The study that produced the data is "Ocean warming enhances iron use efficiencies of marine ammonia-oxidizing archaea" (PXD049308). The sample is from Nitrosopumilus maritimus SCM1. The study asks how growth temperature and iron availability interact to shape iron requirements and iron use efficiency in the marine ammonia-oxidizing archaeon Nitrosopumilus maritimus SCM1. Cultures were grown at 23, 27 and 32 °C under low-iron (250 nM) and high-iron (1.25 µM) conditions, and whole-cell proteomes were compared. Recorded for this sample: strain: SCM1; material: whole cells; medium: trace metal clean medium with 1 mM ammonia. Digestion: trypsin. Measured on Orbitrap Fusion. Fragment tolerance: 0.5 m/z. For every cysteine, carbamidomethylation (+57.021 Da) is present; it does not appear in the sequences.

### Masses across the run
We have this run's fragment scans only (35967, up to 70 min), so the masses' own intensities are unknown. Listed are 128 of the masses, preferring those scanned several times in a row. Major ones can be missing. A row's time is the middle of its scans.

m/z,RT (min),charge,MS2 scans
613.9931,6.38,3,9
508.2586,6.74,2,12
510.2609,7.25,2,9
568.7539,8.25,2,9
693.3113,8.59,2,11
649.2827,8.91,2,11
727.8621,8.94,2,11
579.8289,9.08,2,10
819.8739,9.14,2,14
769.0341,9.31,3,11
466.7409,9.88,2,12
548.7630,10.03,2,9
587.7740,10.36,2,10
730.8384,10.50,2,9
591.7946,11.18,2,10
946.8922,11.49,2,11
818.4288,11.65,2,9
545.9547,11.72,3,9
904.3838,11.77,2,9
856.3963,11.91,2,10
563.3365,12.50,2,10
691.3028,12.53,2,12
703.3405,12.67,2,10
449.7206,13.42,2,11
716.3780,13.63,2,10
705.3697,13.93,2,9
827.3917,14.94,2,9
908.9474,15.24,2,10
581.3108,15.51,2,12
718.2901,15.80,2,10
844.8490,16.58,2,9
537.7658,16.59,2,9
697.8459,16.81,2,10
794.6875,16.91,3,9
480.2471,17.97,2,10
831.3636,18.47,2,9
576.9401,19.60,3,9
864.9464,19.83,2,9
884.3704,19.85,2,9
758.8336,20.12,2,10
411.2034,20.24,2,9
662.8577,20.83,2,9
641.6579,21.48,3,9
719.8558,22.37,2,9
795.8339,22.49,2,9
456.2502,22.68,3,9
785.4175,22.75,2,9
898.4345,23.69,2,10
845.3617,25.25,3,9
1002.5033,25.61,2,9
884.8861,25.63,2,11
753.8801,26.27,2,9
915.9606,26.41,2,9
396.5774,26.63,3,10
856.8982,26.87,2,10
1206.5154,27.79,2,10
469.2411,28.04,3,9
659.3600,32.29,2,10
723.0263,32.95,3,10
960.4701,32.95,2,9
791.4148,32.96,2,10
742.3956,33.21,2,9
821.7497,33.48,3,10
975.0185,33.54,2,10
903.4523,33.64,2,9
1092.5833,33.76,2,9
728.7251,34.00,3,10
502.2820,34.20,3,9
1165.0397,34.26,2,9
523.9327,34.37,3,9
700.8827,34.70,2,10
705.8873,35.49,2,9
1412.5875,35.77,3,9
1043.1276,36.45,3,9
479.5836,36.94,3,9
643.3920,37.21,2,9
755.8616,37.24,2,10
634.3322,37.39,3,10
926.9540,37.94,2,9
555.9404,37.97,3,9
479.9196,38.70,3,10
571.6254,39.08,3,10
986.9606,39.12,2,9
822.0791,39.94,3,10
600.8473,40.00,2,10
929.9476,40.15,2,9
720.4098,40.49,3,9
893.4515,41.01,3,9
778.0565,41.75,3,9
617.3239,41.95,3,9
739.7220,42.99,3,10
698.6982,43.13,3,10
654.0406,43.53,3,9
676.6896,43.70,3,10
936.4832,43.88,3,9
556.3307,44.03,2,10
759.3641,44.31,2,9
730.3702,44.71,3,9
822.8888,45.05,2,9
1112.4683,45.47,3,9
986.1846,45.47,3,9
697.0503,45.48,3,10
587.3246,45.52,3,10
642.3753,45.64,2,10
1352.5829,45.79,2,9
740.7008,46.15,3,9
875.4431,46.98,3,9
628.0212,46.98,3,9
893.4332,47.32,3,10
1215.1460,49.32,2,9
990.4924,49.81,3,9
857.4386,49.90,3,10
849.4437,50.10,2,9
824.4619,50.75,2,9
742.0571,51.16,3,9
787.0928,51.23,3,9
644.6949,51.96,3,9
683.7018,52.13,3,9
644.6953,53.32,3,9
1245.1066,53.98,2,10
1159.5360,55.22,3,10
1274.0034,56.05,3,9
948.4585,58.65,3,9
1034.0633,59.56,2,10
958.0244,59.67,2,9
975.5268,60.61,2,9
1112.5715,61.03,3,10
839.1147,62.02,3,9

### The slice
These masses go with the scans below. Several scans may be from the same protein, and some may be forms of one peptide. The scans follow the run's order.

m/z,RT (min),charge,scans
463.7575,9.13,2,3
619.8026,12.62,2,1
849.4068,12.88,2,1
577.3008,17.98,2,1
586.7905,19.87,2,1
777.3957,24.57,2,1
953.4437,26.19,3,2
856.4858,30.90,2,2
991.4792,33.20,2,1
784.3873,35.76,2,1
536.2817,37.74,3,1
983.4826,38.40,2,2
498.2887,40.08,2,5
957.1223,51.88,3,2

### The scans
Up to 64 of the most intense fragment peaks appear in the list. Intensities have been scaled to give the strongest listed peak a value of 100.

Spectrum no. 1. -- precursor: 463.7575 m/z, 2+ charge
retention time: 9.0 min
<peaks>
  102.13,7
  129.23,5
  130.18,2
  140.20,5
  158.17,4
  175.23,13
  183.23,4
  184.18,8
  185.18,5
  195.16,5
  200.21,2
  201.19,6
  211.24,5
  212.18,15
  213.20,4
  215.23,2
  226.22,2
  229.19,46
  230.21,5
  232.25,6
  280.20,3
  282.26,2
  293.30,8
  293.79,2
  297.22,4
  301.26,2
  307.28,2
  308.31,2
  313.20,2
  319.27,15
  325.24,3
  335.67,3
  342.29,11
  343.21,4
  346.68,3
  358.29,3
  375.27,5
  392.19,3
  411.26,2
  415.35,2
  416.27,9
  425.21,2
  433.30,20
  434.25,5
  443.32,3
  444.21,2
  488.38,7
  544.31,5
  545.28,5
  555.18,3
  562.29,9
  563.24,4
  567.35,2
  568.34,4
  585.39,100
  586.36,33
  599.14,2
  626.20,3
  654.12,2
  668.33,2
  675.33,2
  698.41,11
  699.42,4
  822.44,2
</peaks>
ID: NNIPIAER
Estimated probability: 99%
From: Uncharacterized protein (Nmar_1495, A9A4T7)
Matched peaks:
m/z 158.17: y1-17
m/z 175.23: y1
m/z 201.19: a2
m/z 211.24: b2-18
m/z 212.18: b2-17
m/z 229.19: b2
m/z 325.24: b3-17
m/z 342.29: b3
m/z 358.29: y3-17
m/z 375.27: y3
m/z 488.38: y4
m/z 567.35: y5-18
m/z 585.39: y5
m/z 586.36: y5 iso1
m/z 698.41: y6
m/z 699.42: y6 iso1

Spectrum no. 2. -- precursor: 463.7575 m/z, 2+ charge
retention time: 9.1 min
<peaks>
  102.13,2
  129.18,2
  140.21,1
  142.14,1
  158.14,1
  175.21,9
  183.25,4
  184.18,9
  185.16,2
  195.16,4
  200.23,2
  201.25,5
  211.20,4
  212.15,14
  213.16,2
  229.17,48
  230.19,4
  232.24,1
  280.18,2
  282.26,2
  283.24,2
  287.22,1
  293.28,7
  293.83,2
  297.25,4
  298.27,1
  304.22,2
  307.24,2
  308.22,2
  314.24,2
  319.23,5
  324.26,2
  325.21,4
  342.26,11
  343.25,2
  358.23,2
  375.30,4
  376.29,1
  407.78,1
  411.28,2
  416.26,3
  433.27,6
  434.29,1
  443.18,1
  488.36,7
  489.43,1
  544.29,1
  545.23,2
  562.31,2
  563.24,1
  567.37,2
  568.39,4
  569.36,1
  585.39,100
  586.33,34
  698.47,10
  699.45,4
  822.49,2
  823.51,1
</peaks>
The same precursor as scan 1 and at about the same time. Shared peaks include that scan's b2, b3, y1, y3, y4, y5 and y6.
ID: NNIPIAER
Estimated probability: 99%
From: Uncharacterized protein (Nmar_1495, A9A4T7)
Matched peaks:
m/z 175.21: y1
m/z 201.25: a2
m/z 211.20: b2-18
m/z 212.15: b2-17
m/z 229.17: b2
m/z 293.28: y5^2
m/z 314.24: a3
m/z 325.21: b3-17
m/z 342.26: b3
m/z 358.23: y3-17
m/z 375.30: y3
m/z 376.29: y3 iso1
m/z 488.36: y4
m/z 489.43: y4 iso1
m/z 568.39: y5-17
m/z 569.36: y5-17 iso1
m/z 585.39: y5
m/z 586.33: y5 iso1
m/z 698.47: y6
m/z 699.45: y6 iso1

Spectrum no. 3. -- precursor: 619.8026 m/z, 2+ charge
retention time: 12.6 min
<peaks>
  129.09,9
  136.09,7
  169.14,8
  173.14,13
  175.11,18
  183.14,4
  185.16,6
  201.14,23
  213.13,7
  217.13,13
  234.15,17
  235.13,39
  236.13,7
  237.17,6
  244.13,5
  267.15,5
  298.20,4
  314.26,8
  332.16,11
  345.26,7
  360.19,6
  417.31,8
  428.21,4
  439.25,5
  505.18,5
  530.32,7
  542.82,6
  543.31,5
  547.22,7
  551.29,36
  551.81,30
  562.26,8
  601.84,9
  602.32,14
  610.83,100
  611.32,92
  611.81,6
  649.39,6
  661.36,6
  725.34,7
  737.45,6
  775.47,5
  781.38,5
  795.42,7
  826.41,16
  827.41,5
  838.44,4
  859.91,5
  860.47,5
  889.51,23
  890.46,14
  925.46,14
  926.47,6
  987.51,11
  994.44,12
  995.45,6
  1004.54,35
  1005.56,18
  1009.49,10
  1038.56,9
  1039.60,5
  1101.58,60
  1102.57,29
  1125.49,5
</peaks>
ID: HPDNNMLLER
Estimated probability: 99%
From: Uncharacterized protein (Nmar_0665, A9A3D2)
Matched peaks:
m/z 175.11: y1
m/z 217.13: b2-18
m/z 235.13: b2
m/z 332.16: b3-18
m/z 417.31: y3
m/z 530.32: y4
m/z 551.29: y9^2
m/z 610.83: prec-18^2
m/z 661.36: y5
m/z 775.47: y6
m/z 889.51: y7
m/z 890.46: y7 iso1
m/z 987.51: y8-17
m/z 1004.54: y8
m/z 1005.56: y8 iso1
m/z 1101.58: y9
m/z 1102.57: y9 iso1

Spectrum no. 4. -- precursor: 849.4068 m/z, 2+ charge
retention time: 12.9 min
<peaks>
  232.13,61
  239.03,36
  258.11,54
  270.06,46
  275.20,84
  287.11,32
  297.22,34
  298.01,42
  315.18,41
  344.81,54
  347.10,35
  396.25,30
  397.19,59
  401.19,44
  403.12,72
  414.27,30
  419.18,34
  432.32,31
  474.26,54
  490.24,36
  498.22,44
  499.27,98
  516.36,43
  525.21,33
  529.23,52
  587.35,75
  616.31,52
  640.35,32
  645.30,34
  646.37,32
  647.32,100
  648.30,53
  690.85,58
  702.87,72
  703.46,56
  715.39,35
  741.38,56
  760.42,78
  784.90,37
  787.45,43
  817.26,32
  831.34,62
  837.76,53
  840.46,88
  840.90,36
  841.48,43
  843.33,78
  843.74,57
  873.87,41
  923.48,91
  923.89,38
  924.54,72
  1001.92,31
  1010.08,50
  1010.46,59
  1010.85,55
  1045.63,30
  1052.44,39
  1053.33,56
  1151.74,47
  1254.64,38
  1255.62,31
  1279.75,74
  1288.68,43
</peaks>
ID: ESTTGAVEYIGKDDGR
Estimated probability: 99%
From: Uncharacterized protein (Nmar_1495, A9A4T7)
Matched peaks:
m/z 232.13: y2
m/z 347.10: y3
m/z 401.19: b4-18
m/z 419.18: b4
m/z 529.23: b6-18
m/z 640.35: y12^2
m/z 647.32: y6
m/z 648.30: y6 iso1
m/z 690.85: y13^2
m/z 741.38: y14^2
m/z 760.42: y7
m/z 784.90: y15^2
m/z 840.46: prec-18^2
m/z 923.48: y8
m/z 1052.44: y9
m/z 1279.75: y12

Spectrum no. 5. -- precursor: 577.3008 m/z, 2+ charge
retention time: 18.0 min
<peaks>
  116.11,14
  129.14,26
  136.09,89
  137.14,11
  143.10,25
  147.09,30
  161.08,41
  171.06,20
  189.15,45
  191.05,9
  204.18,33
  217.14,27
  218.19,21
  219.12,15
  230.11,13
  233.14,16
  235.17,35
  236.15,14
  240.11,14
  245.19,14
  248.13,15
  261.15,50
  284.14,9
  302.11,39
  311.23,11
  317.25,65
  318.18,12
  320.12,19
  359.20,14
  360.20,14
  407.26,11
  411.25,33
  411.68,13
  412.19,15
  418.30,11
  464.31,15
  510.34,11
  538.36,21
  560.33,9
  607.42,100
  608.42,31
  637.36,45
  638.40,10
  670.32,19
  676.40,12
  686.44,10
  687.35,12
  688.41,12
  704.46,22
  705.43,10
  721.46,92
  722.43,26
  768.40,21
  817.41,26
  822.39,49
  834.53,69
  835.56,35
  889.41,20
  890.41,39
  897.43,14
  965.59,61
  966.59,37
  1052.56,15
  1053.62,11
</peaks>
ID: TSMLNPVYTK
Estimated probability: 99%
From: Uncharacterized protein (Nmar_0665, A9A3D2)
Matched peaks:
m/z 129.14: y1-18
m/z 136.09: imm(Y)
m/z 147.09: y1
m/z 161.08: a2
m/z 171.06: b2-18
m/z 189.15: b2
m/z 248.13: y2
m/z 302.11: b3-18
m/z 320.12: b3
m/z 411.25: y3
m/z 510.34: y4
m/z 607.42: y5
m/z 608.42: y5 iso1
m/z 704.46: y6-17
m/z 705.43: y6-17 iso1
m/z 721.46: y6
m/z 722.43: y6 iso1
m/z 834.53: y7
m/z 835.56: y7 iso1
m/z 889.41: b8-17
m/z 965.59: y8
m/z 966.59: y8 iso1
m/z 1052.56: y9
m/z 1053.62: y9 iso1

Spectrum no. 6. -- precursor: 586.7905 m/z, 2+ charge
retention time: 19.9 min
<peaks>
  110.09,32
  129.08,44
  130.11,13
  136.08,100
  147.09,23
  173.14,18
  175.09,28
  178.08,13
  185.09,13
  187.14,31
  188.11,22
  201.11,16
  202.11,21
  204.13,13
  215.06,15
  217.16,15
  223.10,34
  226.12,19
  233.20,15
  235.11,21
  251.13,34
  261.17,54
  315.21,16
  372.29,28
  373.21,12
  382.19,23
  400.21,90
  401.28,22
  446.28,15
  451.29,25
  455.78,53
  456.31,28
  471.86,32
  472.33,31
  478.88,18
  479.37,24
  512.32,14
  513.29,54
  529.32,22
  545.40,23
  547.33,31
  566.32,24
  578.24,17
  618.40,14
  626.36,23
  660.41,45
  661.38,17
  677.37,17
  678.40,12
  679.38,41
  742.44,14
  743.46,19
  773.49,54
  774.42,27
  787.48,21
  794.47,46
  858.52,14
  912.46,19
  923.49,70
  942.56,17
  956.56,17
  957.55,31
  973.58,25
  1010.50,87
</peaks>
ID: DFHLLGNDNK
Estimated probability: 99%
From: Uncharacterized protein (Nmar_0665, A9A3D2)
Matched peaks:
m/z 110.09: imm(H)
m/z 129.08: y1-18
m/z 147.09: y1
m/z 235.11: a2
m/z 261.17: y2
m/z 372.29: a3
m/z 382.19: b3-18
m/z 400.21: b3
m/z 401.28: b3 iso1
m/z 455.78: y8^2
m/z 513.29: b4
m/z 529.32: y5-18 or y9^2
m/z 547.33: y5
m/z 626.36: b5
m/z 660.41: y6
m/z 661.38: y6 iso1
m/z 773.49: y7
m/z 774.42: y7 iso1
m/z 912.46: b8

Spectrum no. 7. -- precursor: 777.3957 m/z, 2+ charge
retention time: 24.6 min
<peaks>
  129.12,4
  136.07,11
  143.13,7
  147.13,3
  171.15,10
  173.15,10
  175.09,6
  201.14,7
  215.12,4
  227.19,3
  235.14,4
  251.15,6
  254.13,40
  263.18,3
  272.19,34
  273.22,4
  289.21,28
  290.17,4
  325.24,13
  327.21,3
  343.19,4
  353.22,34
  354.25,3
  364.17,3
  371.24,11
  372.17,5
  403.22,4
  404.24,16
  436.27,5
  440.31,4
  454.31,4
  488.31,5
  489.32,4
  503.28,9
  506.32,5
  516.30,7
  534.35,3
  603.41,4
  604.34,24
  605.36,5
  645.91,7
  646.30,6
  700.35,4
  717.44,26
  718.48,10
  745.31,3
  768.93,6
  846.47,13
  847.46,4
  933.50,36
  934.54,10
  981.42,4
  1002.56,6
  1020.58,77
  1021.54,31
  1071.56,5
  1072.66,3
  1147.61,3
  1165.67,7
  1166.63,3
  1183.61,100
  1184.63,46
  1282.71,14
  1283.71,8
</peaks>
ID: GLTVYSSEITVDNR
Estimated probability: 99%
From: Uncharacterized protein (Nmar_1495, A9A4T7)
Matched peaks:
m/z 136.07: imm(Y)
m/z 143.13: a2
m/z 171.15: b2
m/z 175.09: y1
m/z 254.13: b3-18
m/z 272.19: b3
m/z 289.21: y2
m/z 343.19: a4
m/z 353.22: b4-18
m/z 371.24: b4
m/z 404.24: y3
m/z 503.28: y4
m/z 506.32: a5
m/z 516.30: b5-18
m/z 534.35: b5
m/z 603.41: b6-18
m/z 604.34: y5
m/z 605.36: y5 iso1
m/z 700.35: y6-17
m/z 717.44: y6
m/z 718.48: y6 iso1
m/z 846.47: y7
m/z 847.46: y7 iso1
m/z 933.50: y8
m/z 934.54: y8 iso1
m/z 1002.56: y9-18
m/z 1020.58: y9
m/z 1021.54: y9 iso1
m/z 1165.67: y10-18
m/z 1183.61: y10
m/z 1184.63: y10 iso1
m/z 1282.71: y11
m/z 1283.71: y11 iso1

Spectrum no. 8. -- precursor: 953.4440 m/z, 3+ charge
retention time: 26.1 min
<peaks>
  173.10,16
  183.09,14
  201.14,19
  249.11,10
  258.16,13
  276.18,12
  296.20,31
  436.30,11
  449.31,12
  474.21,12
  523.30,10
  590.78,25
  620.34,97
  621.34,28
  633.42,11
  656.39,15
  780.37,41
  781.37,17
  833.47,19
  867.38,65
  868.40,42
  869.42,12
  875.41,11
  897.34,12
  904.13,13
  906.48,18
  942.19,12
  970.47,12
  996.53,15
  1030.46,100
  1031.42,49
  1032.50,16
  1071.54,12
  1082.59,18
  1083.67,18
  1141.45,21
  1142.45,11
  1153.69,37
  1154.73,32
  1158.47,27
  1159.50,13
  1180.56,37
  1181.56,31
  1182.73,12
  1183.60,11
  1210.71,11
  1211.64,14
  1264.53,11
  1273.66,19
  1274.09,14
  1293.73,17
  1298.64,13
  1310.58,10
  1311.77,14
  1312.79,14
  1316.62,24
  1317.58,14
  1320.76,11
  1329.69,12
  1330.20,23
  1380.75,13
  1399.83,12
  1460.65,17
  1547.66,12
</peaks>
ID: VTLYQLNHLAGTSGSGTQYSCPSCEK
Estimated probability: 99%
From: DNA primase large subunit PriL (priL, A9A556)
Matched peaks:
m/z 173.10: a2
m/z 183.09: b2-18
m/z 201.14: b2
m/z 258.16: y2-18
m/z 276.18: y2
m/z 296.20: b3-18
m/z 436.30: y3
m/z 449.31: a4
m/z 523.30: y4
m/z 620.34: y5
m/z 621.34: y5 iso1
m/z 656.39: b12^2
m/z 780.37: y6
m/z 781.37: y6 iso1
m/z 867.38: y7
m/z 868.40: y7 iso1
m/z 996.53: b19^2
m/z 1030.46: y8
m/z 1031.42: y8 iso1
m/z 1082.59: b9
m/z 1141.45: y9-17
m/z 1142.45: y9-17 iso1
m/z 1153.69: b10
m/z 1154.73: b10 iso1
m/z 1158.47: y9
m/z 1159.50: y9 iso1
m/z 1210.71: b11
m/z 1293.73: b12-18
m/z 1298.64: y11-18
m/z 1311.77: b12
m/z 1312.79: b12 iso1
m/z 1316.62: y11
m/z 1317.58: y11 iso1
m/z 1320.76: y24-18^2
m/z 1329.69: y24^2
m/z 1460.65: y13
m/z 1547.66: y14

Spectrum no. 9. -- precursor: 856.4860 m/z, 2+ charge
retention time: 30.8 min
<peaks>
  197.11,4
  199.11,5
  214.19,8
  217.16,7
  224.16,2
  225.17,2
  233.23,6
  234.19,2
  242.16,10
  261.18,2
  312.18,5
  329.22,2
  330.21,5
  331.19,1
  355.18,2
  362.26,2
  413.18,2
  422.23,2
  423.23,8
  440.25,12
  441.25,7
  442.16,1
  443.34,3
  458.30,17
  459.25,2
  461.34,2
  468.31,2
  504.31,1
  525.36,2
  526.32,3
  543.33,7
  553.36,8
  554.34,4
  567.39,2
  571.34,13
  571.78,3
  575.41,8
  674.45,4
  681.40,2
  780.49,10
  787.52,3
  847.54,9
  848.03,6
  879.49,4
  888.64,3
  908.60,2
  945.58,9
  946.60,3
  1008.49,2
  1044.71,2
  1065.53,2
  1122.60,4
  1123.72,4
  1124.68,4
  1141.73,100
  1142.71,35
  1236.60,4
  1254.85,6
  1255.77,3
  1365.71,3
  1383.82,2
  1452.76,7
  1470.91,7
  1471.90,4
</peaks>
ID: QLSEIPVGTIVNVQSK
Estimated probability: 99%
From: Uncharacterized protein (Nmar_1495, A9A4T7)
Matched peaks:
m/z 214.19: a2
m/z 217.16: y2-17
m/z 224.16: b2-18
m/z 242.16: b2
m/z 312.18: b3-17
m/z 329.22: b3
m/z 362.26: y3
m/z 440.25: b4-18
m/z 443.34: y4-18
m/z 458.30: b4
m/z 459.25: b4 iso1
m/z 461.34: y4
m/z 543.33: a5
m/z 553.36: b5-18
m/z 571.34: b5
m/z 575.41: y5
m/z 674.45: y6
m/z 787.52: y7
m/z 847.54: prec-18^2
m/z 888.64: y8
m/z 945.58: y9
m/z 946.60: y9 iso1
m/z 1141.73: y11
m/z 1142.71: y11 iso1
m/z 1254.85: y12
m/z 1255.77: y12 iso1
m/z 1470.91: y14
m/z 1471.90: y14 iso1

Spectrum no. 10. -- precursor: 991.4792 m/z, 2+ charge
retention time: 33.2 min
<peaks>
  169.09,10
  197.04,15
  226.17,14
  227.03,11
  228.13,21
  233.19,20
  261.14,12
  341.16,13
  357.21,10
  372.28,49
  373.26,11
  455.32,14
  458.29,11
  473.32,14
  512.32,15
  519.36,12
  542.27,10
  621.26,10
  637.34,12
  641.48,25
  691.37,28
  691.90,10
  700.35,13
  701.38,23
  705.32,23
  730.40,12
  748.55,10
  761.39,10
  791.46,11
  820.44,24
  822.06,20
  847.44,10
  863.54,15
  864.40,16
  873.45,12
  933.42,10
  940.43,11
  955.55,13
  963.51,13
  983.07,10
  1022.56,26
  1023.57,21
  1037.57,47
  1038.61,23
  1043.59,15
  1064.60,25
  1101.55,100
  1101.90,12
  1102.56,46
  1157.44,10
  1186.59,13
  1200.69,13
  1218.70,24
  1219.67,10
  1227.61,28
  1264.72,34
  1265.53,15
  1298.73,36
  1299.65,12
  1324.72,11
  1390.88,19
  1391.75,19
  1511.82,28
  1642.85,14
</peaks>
ID: FIGTGNQYPAIDWM[Oxidation]PQK
Estimated probability: 99%
From: Uncharacterized protein (Nmar_1495, A9A4T7)
Matched peaks:
m/z 233.19: a2
m/z 261.14: b2
m/z 372.28: y3
m/z 373.26: y3 iso1
m/z 458.29: b5-18
m/z 519.36: y4
m/z 700.35: b7-18
m/z 701.38: b7-17
m/z 705.32: y5
m/z 820.44: y6
m/z 863.54: b8-18
m/z 864.40: b8-17
m/z 933.42: y7
m/z 1101.55: y9
m/z 1264.72: y10
m/z 1265.53: y10 iso1

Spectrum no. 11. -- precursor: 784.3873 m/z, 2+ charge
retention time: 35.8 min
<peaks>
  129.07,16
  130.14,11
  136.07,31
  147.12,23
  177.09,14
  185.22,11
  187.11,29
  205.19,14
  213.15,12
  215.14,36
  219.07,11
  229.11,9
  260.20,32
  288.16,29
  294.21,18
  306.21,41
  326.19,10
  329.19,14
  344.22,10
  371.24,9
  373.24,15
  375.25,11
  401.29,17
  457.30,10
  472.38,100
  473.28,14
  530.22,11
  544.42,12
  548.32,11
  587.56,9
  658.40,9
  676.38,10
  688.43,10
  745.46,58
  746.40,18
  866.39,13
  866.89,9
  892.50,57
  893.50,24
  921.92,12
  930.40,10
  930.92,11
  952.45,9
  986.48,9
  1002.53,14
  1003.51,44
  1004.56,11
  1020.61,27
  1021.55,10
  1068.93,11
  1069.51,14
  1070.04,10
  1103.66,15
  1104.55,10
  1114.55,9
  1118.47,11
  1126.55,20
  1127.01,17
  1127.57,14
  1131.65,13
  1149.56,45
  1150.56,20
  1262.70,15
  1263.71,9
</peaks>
ID: GFTLEQFGTDPDLK
Estimated probability: 99%
From: DNA primase large subunit PriL (priL, A9A556)
Matched peaks:
m/z 129.07: y1-18
m/z 147.12: y1
m/z 177.09: a2
m/z 187.11: b2-18
m/z 205.19: b2
m/z 260.20: y2
m/z 288.16: b3-18
m/z 306.21: b3
m/z 373.24: y7^2
m/z 375.25: y3
m/z 401.29: b4-18
m/z 472.38: y4
m/z 473.28: y4 iso1
m/z 548.32: b5
m/z 658.40: b6-18
m/z 676.38: b6
m/z 688.43: y6
m/z 745.46: y7
m/z 746.40: y7 iso1
m/z 892.50: y8
m/z 893.50: y8 iso1
m/z 1002.53: y9-18
m/z 1003.51: y9-17
m/z 1004.56: y9-17 iso1
m/z 1020.61: y9
m/z 1021.55: y9 iso1
m/z 1149.56: y10
m/z 1150.56: y10 iso1
m/z 1262.70: y11
m/z 1263.71: y11 iso1

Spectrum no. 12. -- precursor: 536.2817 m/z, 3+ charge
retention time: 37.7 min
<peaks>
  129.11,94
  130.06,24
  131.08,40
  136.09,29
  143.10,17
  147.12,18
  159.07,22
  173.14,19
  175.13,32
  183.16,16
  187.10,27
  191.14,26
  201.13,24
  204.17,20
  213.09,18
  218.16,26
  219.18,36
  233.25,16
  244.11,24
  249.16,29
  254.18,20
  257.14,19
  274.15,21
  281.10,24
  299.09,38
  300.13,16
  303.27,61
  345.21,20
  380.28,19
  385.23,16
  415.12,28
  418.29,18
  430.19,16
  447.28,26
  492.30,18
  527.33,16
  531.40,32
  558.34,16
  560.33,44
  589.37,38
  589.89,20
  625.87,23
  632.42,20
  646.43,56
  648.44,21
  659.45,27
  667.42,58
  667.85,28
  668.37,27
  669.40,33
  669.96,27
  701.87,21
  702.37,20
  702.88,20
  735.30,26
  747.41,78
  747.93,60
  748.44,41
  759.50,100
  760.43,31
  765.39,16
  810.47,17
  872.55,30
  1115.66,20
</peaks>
ID: LCAFDQILDIDKR
Estimated probability: 99%
From: Uncharacterized protein (Nmar_0665, A9A3D2)
Matched peaks:
m/z 175.13: y1
m/z 254.18: y6^3
m/z 274.15: b2
m/z 303.27: y2
m/z 345.21: b3
m/z 380.28: y6^2
m/z 418.29: y3
m/z 492.30: b4
m/z 531.40: y4
m/z 558.34: y9^2
m/z 646.43: y5
m/z 667.42: y11^2
m/z 735.30: b6
m/z 747.41: y12^2
m/z 759.50: y6
m/z 760.43: y6 iso1
m/z 872.55: y7
m/z 1115.66: y9

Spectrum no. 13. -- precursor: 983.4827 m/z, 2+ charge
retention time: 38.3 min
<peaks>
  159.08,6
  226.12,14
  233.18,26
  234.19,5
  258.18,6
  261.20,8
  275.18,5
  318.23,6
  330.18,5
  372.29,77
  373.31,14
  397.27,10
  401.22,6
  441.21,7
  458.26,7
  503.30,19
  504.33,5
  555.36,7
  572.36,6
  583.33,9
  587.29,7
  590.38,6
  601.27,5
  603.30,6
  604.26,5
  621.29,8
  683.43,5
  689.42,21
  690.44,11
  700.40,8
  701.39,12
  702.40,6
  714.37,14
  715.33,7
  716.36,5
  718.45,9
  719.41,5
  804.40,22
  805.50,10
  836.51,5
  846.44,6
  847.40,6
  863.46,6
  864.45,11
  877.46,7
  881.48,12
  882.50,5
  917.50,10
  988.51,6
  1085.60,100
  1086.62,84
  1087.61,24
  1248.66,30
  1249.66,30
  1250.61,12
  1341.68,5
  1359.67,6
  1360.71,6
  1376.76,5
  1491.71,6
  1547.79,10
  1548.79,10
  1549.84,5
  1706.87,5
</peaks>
Against scan 10, the neutral mass is about 15.99 Da lighter. Shared peaks include that scan's b2 and y3. Shifted by that mass: scan 10's y4 to 503.30, y5 to 689.42, y6 to 804.40, y7 to 917.50, y9 to 1085.60.
ID: FIGTGNQYPAIDWMPQK
Estimated probability: 99%
From: Uncharacterized protein (Nmar_1495, A9A4T7)
Matched peaks:
m/z 159.08: imm(W)
m/z 233.18: a2
m/z 258.18: y2-17
m/z 261.20: b2
m/z 275.18: y2
m/z 318.23: b3
m/z 372.29: y3
m/z 373.31: y3 iso1
m/z 401.22: b4-18
m/z 458.26: b5-18
m/z 503.30: y4
m/z 504.33: y4 iso1
m/z 572.36: b6-18
m/z 590.38: b6
m/z 689.42: y5
m/z 700.40: b7-18
m/z 701.39: b7-17
m/z 702.40: b7-17 iso1
m/z 718.45: b7
m/z 719.41: b7 iso1
m/z 804.40: y6
m/z 805.50: y6 iso1
m/z 863.46: b8-18
m/z 864.45: b8-17
m/z 881.48: b8
m/z 882.50: b8 iso1
m/z 917.50: y7
m/z 988.51: y8
m/z 1085.60: y9
m/z 1086.62: y9 iso1
m/z 1248.66: y10
m/z 1249.66: a12
m/z 1359.67: y11-17
m/z 1360.71: y11-17 iso1
m/z 1376.76: y11
m/z 1547.79: y13
m/z 1548.79: y13 iso1

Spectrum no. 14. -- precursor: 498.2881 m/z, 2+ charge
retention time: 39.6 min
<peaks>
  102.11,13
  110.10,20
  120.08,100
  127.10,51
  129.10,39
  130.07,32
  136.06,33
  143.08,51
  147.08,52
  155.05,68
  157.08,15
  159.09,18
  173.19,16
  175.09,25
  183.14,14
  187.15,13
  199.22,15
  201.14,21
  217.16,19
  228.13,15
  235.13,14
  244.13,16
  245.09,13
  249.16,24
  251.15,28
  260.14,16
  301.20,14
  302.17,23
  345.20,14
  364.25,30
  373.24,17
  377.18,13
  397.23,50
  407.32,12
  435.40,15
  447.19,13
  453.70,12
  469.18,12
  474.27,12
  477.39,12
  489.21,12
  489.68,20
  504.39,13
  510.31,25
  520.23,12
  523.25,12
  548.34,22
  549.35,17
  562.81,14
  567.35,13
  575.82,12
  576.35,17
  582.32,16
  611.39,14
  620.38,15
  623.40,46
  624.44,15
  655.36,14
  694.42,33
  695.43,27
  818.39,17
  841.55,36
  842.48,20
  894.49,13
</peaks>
ID: GPFALLHIQ
Estimated probability: 99%
From: Uncharacterized protein (Nmar_1495, A9A4T7)
Matched peaks:
m/z 110.10: imm(H)
m/z 120.08: imm(F)
m/z 127.10: a2
m/z 129.10: y1-18
m/z 147.08: y1
m/z 155.05: b2
m/z 260.14: y2
m/z 302.17: b3
m/z 373.24: b4
m/z 397.23: y3
m/z 489.21: prec-18^2
m/z 510.31: y4
m/z 623.40: y5
m/z 624.44: y5 iso1
m/z 694.42: y6
m/z 841.55: y7
m/z 842.48: y7 iso1

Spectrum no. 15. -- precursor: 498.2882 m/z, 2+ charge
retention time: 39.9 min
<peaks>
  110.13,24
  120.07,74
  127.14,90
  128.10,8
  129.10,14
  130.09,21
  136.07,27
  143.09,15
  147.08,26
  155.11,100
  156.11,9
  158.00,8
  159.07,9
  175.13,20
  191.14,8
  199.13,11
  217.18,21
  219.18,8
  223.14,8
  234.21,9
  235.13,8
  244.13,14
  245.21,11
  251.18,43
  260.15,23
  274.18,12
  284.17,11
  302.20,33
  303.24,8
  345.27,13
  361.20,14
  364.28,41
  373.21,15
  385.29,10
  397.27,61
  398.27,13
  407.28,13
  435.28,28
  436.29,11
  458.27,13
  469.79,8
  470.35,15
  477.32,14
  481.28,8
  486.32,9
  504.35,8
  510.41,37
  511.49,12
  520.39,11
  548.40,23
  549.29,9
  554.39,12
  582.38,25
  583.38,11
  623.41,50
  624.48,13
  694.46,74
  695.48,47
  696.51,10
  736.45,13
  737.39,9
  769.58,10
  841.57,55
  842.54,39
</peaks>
Same precursor as scan 14 and at about the same time. Recurring here: that scan's b4, y1, y2, y3, y4, y5, y6 and y7.
ID: GPFALLHIQ
Estimated probability: 99%
From: Uncharacterized protein (Nmar_1495, A9A4T7)
Matched peaks:
m/z 110.13: imm(H)
m/z 120.07: imm(F)
m/z 127.14: a2
m/z 129.10: y1-18
m/z 130.09: y1-17
m/z 147.08: y1
m/z 155.11: b2
m/z 260.15: y2
m/z 274.18: a3
m/z 284.17: b3-18
m/z 302.20: b3
m/z 373.21: b4
m/z 397.27: y3
m/z 398.27: y3 iso1
m/z 469.79: y8^2
m/z 486.32: b5
m/z 510.41: y4
m/z 511.49: y4 iso1
m/z 623.41: y5
m/z 624.48: y5 iso1
m/z 694.46: y6
m/z 736.45: b7
m/z 841.57: y7

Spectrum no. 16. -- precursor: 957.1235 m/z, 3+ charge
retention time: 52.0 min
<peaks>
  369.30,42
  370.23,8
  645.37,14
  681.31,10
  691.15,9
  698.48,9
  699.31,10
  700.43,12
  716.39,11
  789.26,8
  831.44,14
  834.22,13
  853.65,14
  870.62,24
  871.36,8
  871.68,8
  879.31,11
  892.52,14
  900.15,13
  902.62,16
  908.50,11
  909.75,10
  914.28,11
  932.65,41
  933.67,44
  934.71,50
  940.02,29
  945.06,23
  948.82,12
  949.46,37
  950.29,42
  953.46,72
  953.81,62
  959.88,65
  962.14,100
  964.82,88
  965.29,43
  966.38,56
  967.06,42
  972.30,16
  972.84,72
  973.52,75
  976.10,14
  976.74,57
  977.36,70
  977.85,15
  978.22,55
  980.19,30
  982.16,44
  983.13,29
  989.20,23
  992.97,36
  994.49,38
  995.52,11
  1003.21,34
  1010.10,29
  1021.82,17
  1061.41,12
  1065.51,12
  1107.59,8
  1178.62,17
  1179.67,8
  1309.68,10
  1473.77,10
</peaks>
ID: GVIENGGAPSSNTNVYMALYDAFEPPR
Estimated probability: 90%
From: Uncharacterized protein (Nmar_1495, A9A4T7)
Matched peaks:
m/z 369.30: y3
m/z 370.23: y3 iso1
m/z 645.37: y5
m/z 681.31: b8-17
m/z 698.48: b8
m/z 699.31: b15^2 or y6-17
m/z 716.39: y6
m/z 831.44: y7
m/z 994.49: y8
m/z 995.52: y8 iso1
m/z 1065.51: b12-18
m/z 1107.59: y9
m/z 1178.62: y10
m/z 1179.67: y10 iso1
m/z 1309.68: y11

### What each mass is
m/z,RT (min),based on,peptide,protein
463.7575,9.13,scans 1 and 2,NNIPIAER,Uncharacterized protein (A9A4T7)
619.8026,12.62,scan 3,HPDNNMLLER,Uncharacterized protein (A9A3D2)
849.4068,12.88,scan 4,ESTTGAVEYIGKDDGR,Uncharacterized protein (A9A4T7)
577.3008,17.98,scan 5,TSMLNPVYTK,Uncharacterized protein (A9A3D2)
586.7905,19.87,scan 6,DFHLLGNDNK,Uncharacterized protein (A9A3D2)
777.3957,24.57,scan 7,GLTVYSSEITVDNR,Uncharacterized protein (A9A4T7)
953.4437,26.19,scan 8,VTLYQLNHLAGTSGSGTQYSCPSCEK,priL
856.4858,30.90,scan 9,QLSEIPVGTIVNVQSK,Uncharacterized protein (A9A4T7)
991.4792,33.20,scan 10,FIGTGNQYPAIDWM[Oxidation]PQK,Uncharacterized protein (A9A4T7)
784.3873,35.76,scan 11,GFTLEQFGTDPDLK,priL
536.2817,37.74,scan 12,LCAFDQILDIDKR,Uncharacterized protein (A9A3D2)
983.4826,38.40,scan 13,FIGTGNQYPAIDWMPQK,Uncharacterized protein (A9A4T7)
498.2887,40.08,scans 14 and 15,GPFALLHIQ,Uncharacterized protein (A9A4T7)
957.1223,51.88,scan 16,GVIENGGAPSSNTNVYMALYDAFEPPR,Uncharacterized protein (A9A4T7)

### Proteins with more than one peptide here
- Scans 1, 2, 4, 7, 9, 10, 13, 14, 15 and 16: 7 peptides of Uncharacterized protein (Nmar_1495, A9A4T7). These scans cover residues 134-147, 152-178, 253-268, 292-324 and 338-354 of its 354 residues.
- Scans 3, 5, 6 and 12: 4 peptides of Uncharacterized protein (Nmar_0665, A9A3D2). These scans cover residues 255-264, 314-323, 334-346 and 439-448 of its 513 residues.
- Scans 8 and 11: 2 peptides of DNA primase large subunit PriL (priL, A9A556). These scans cover residues 26-39 and 289-314 of its 341 residues.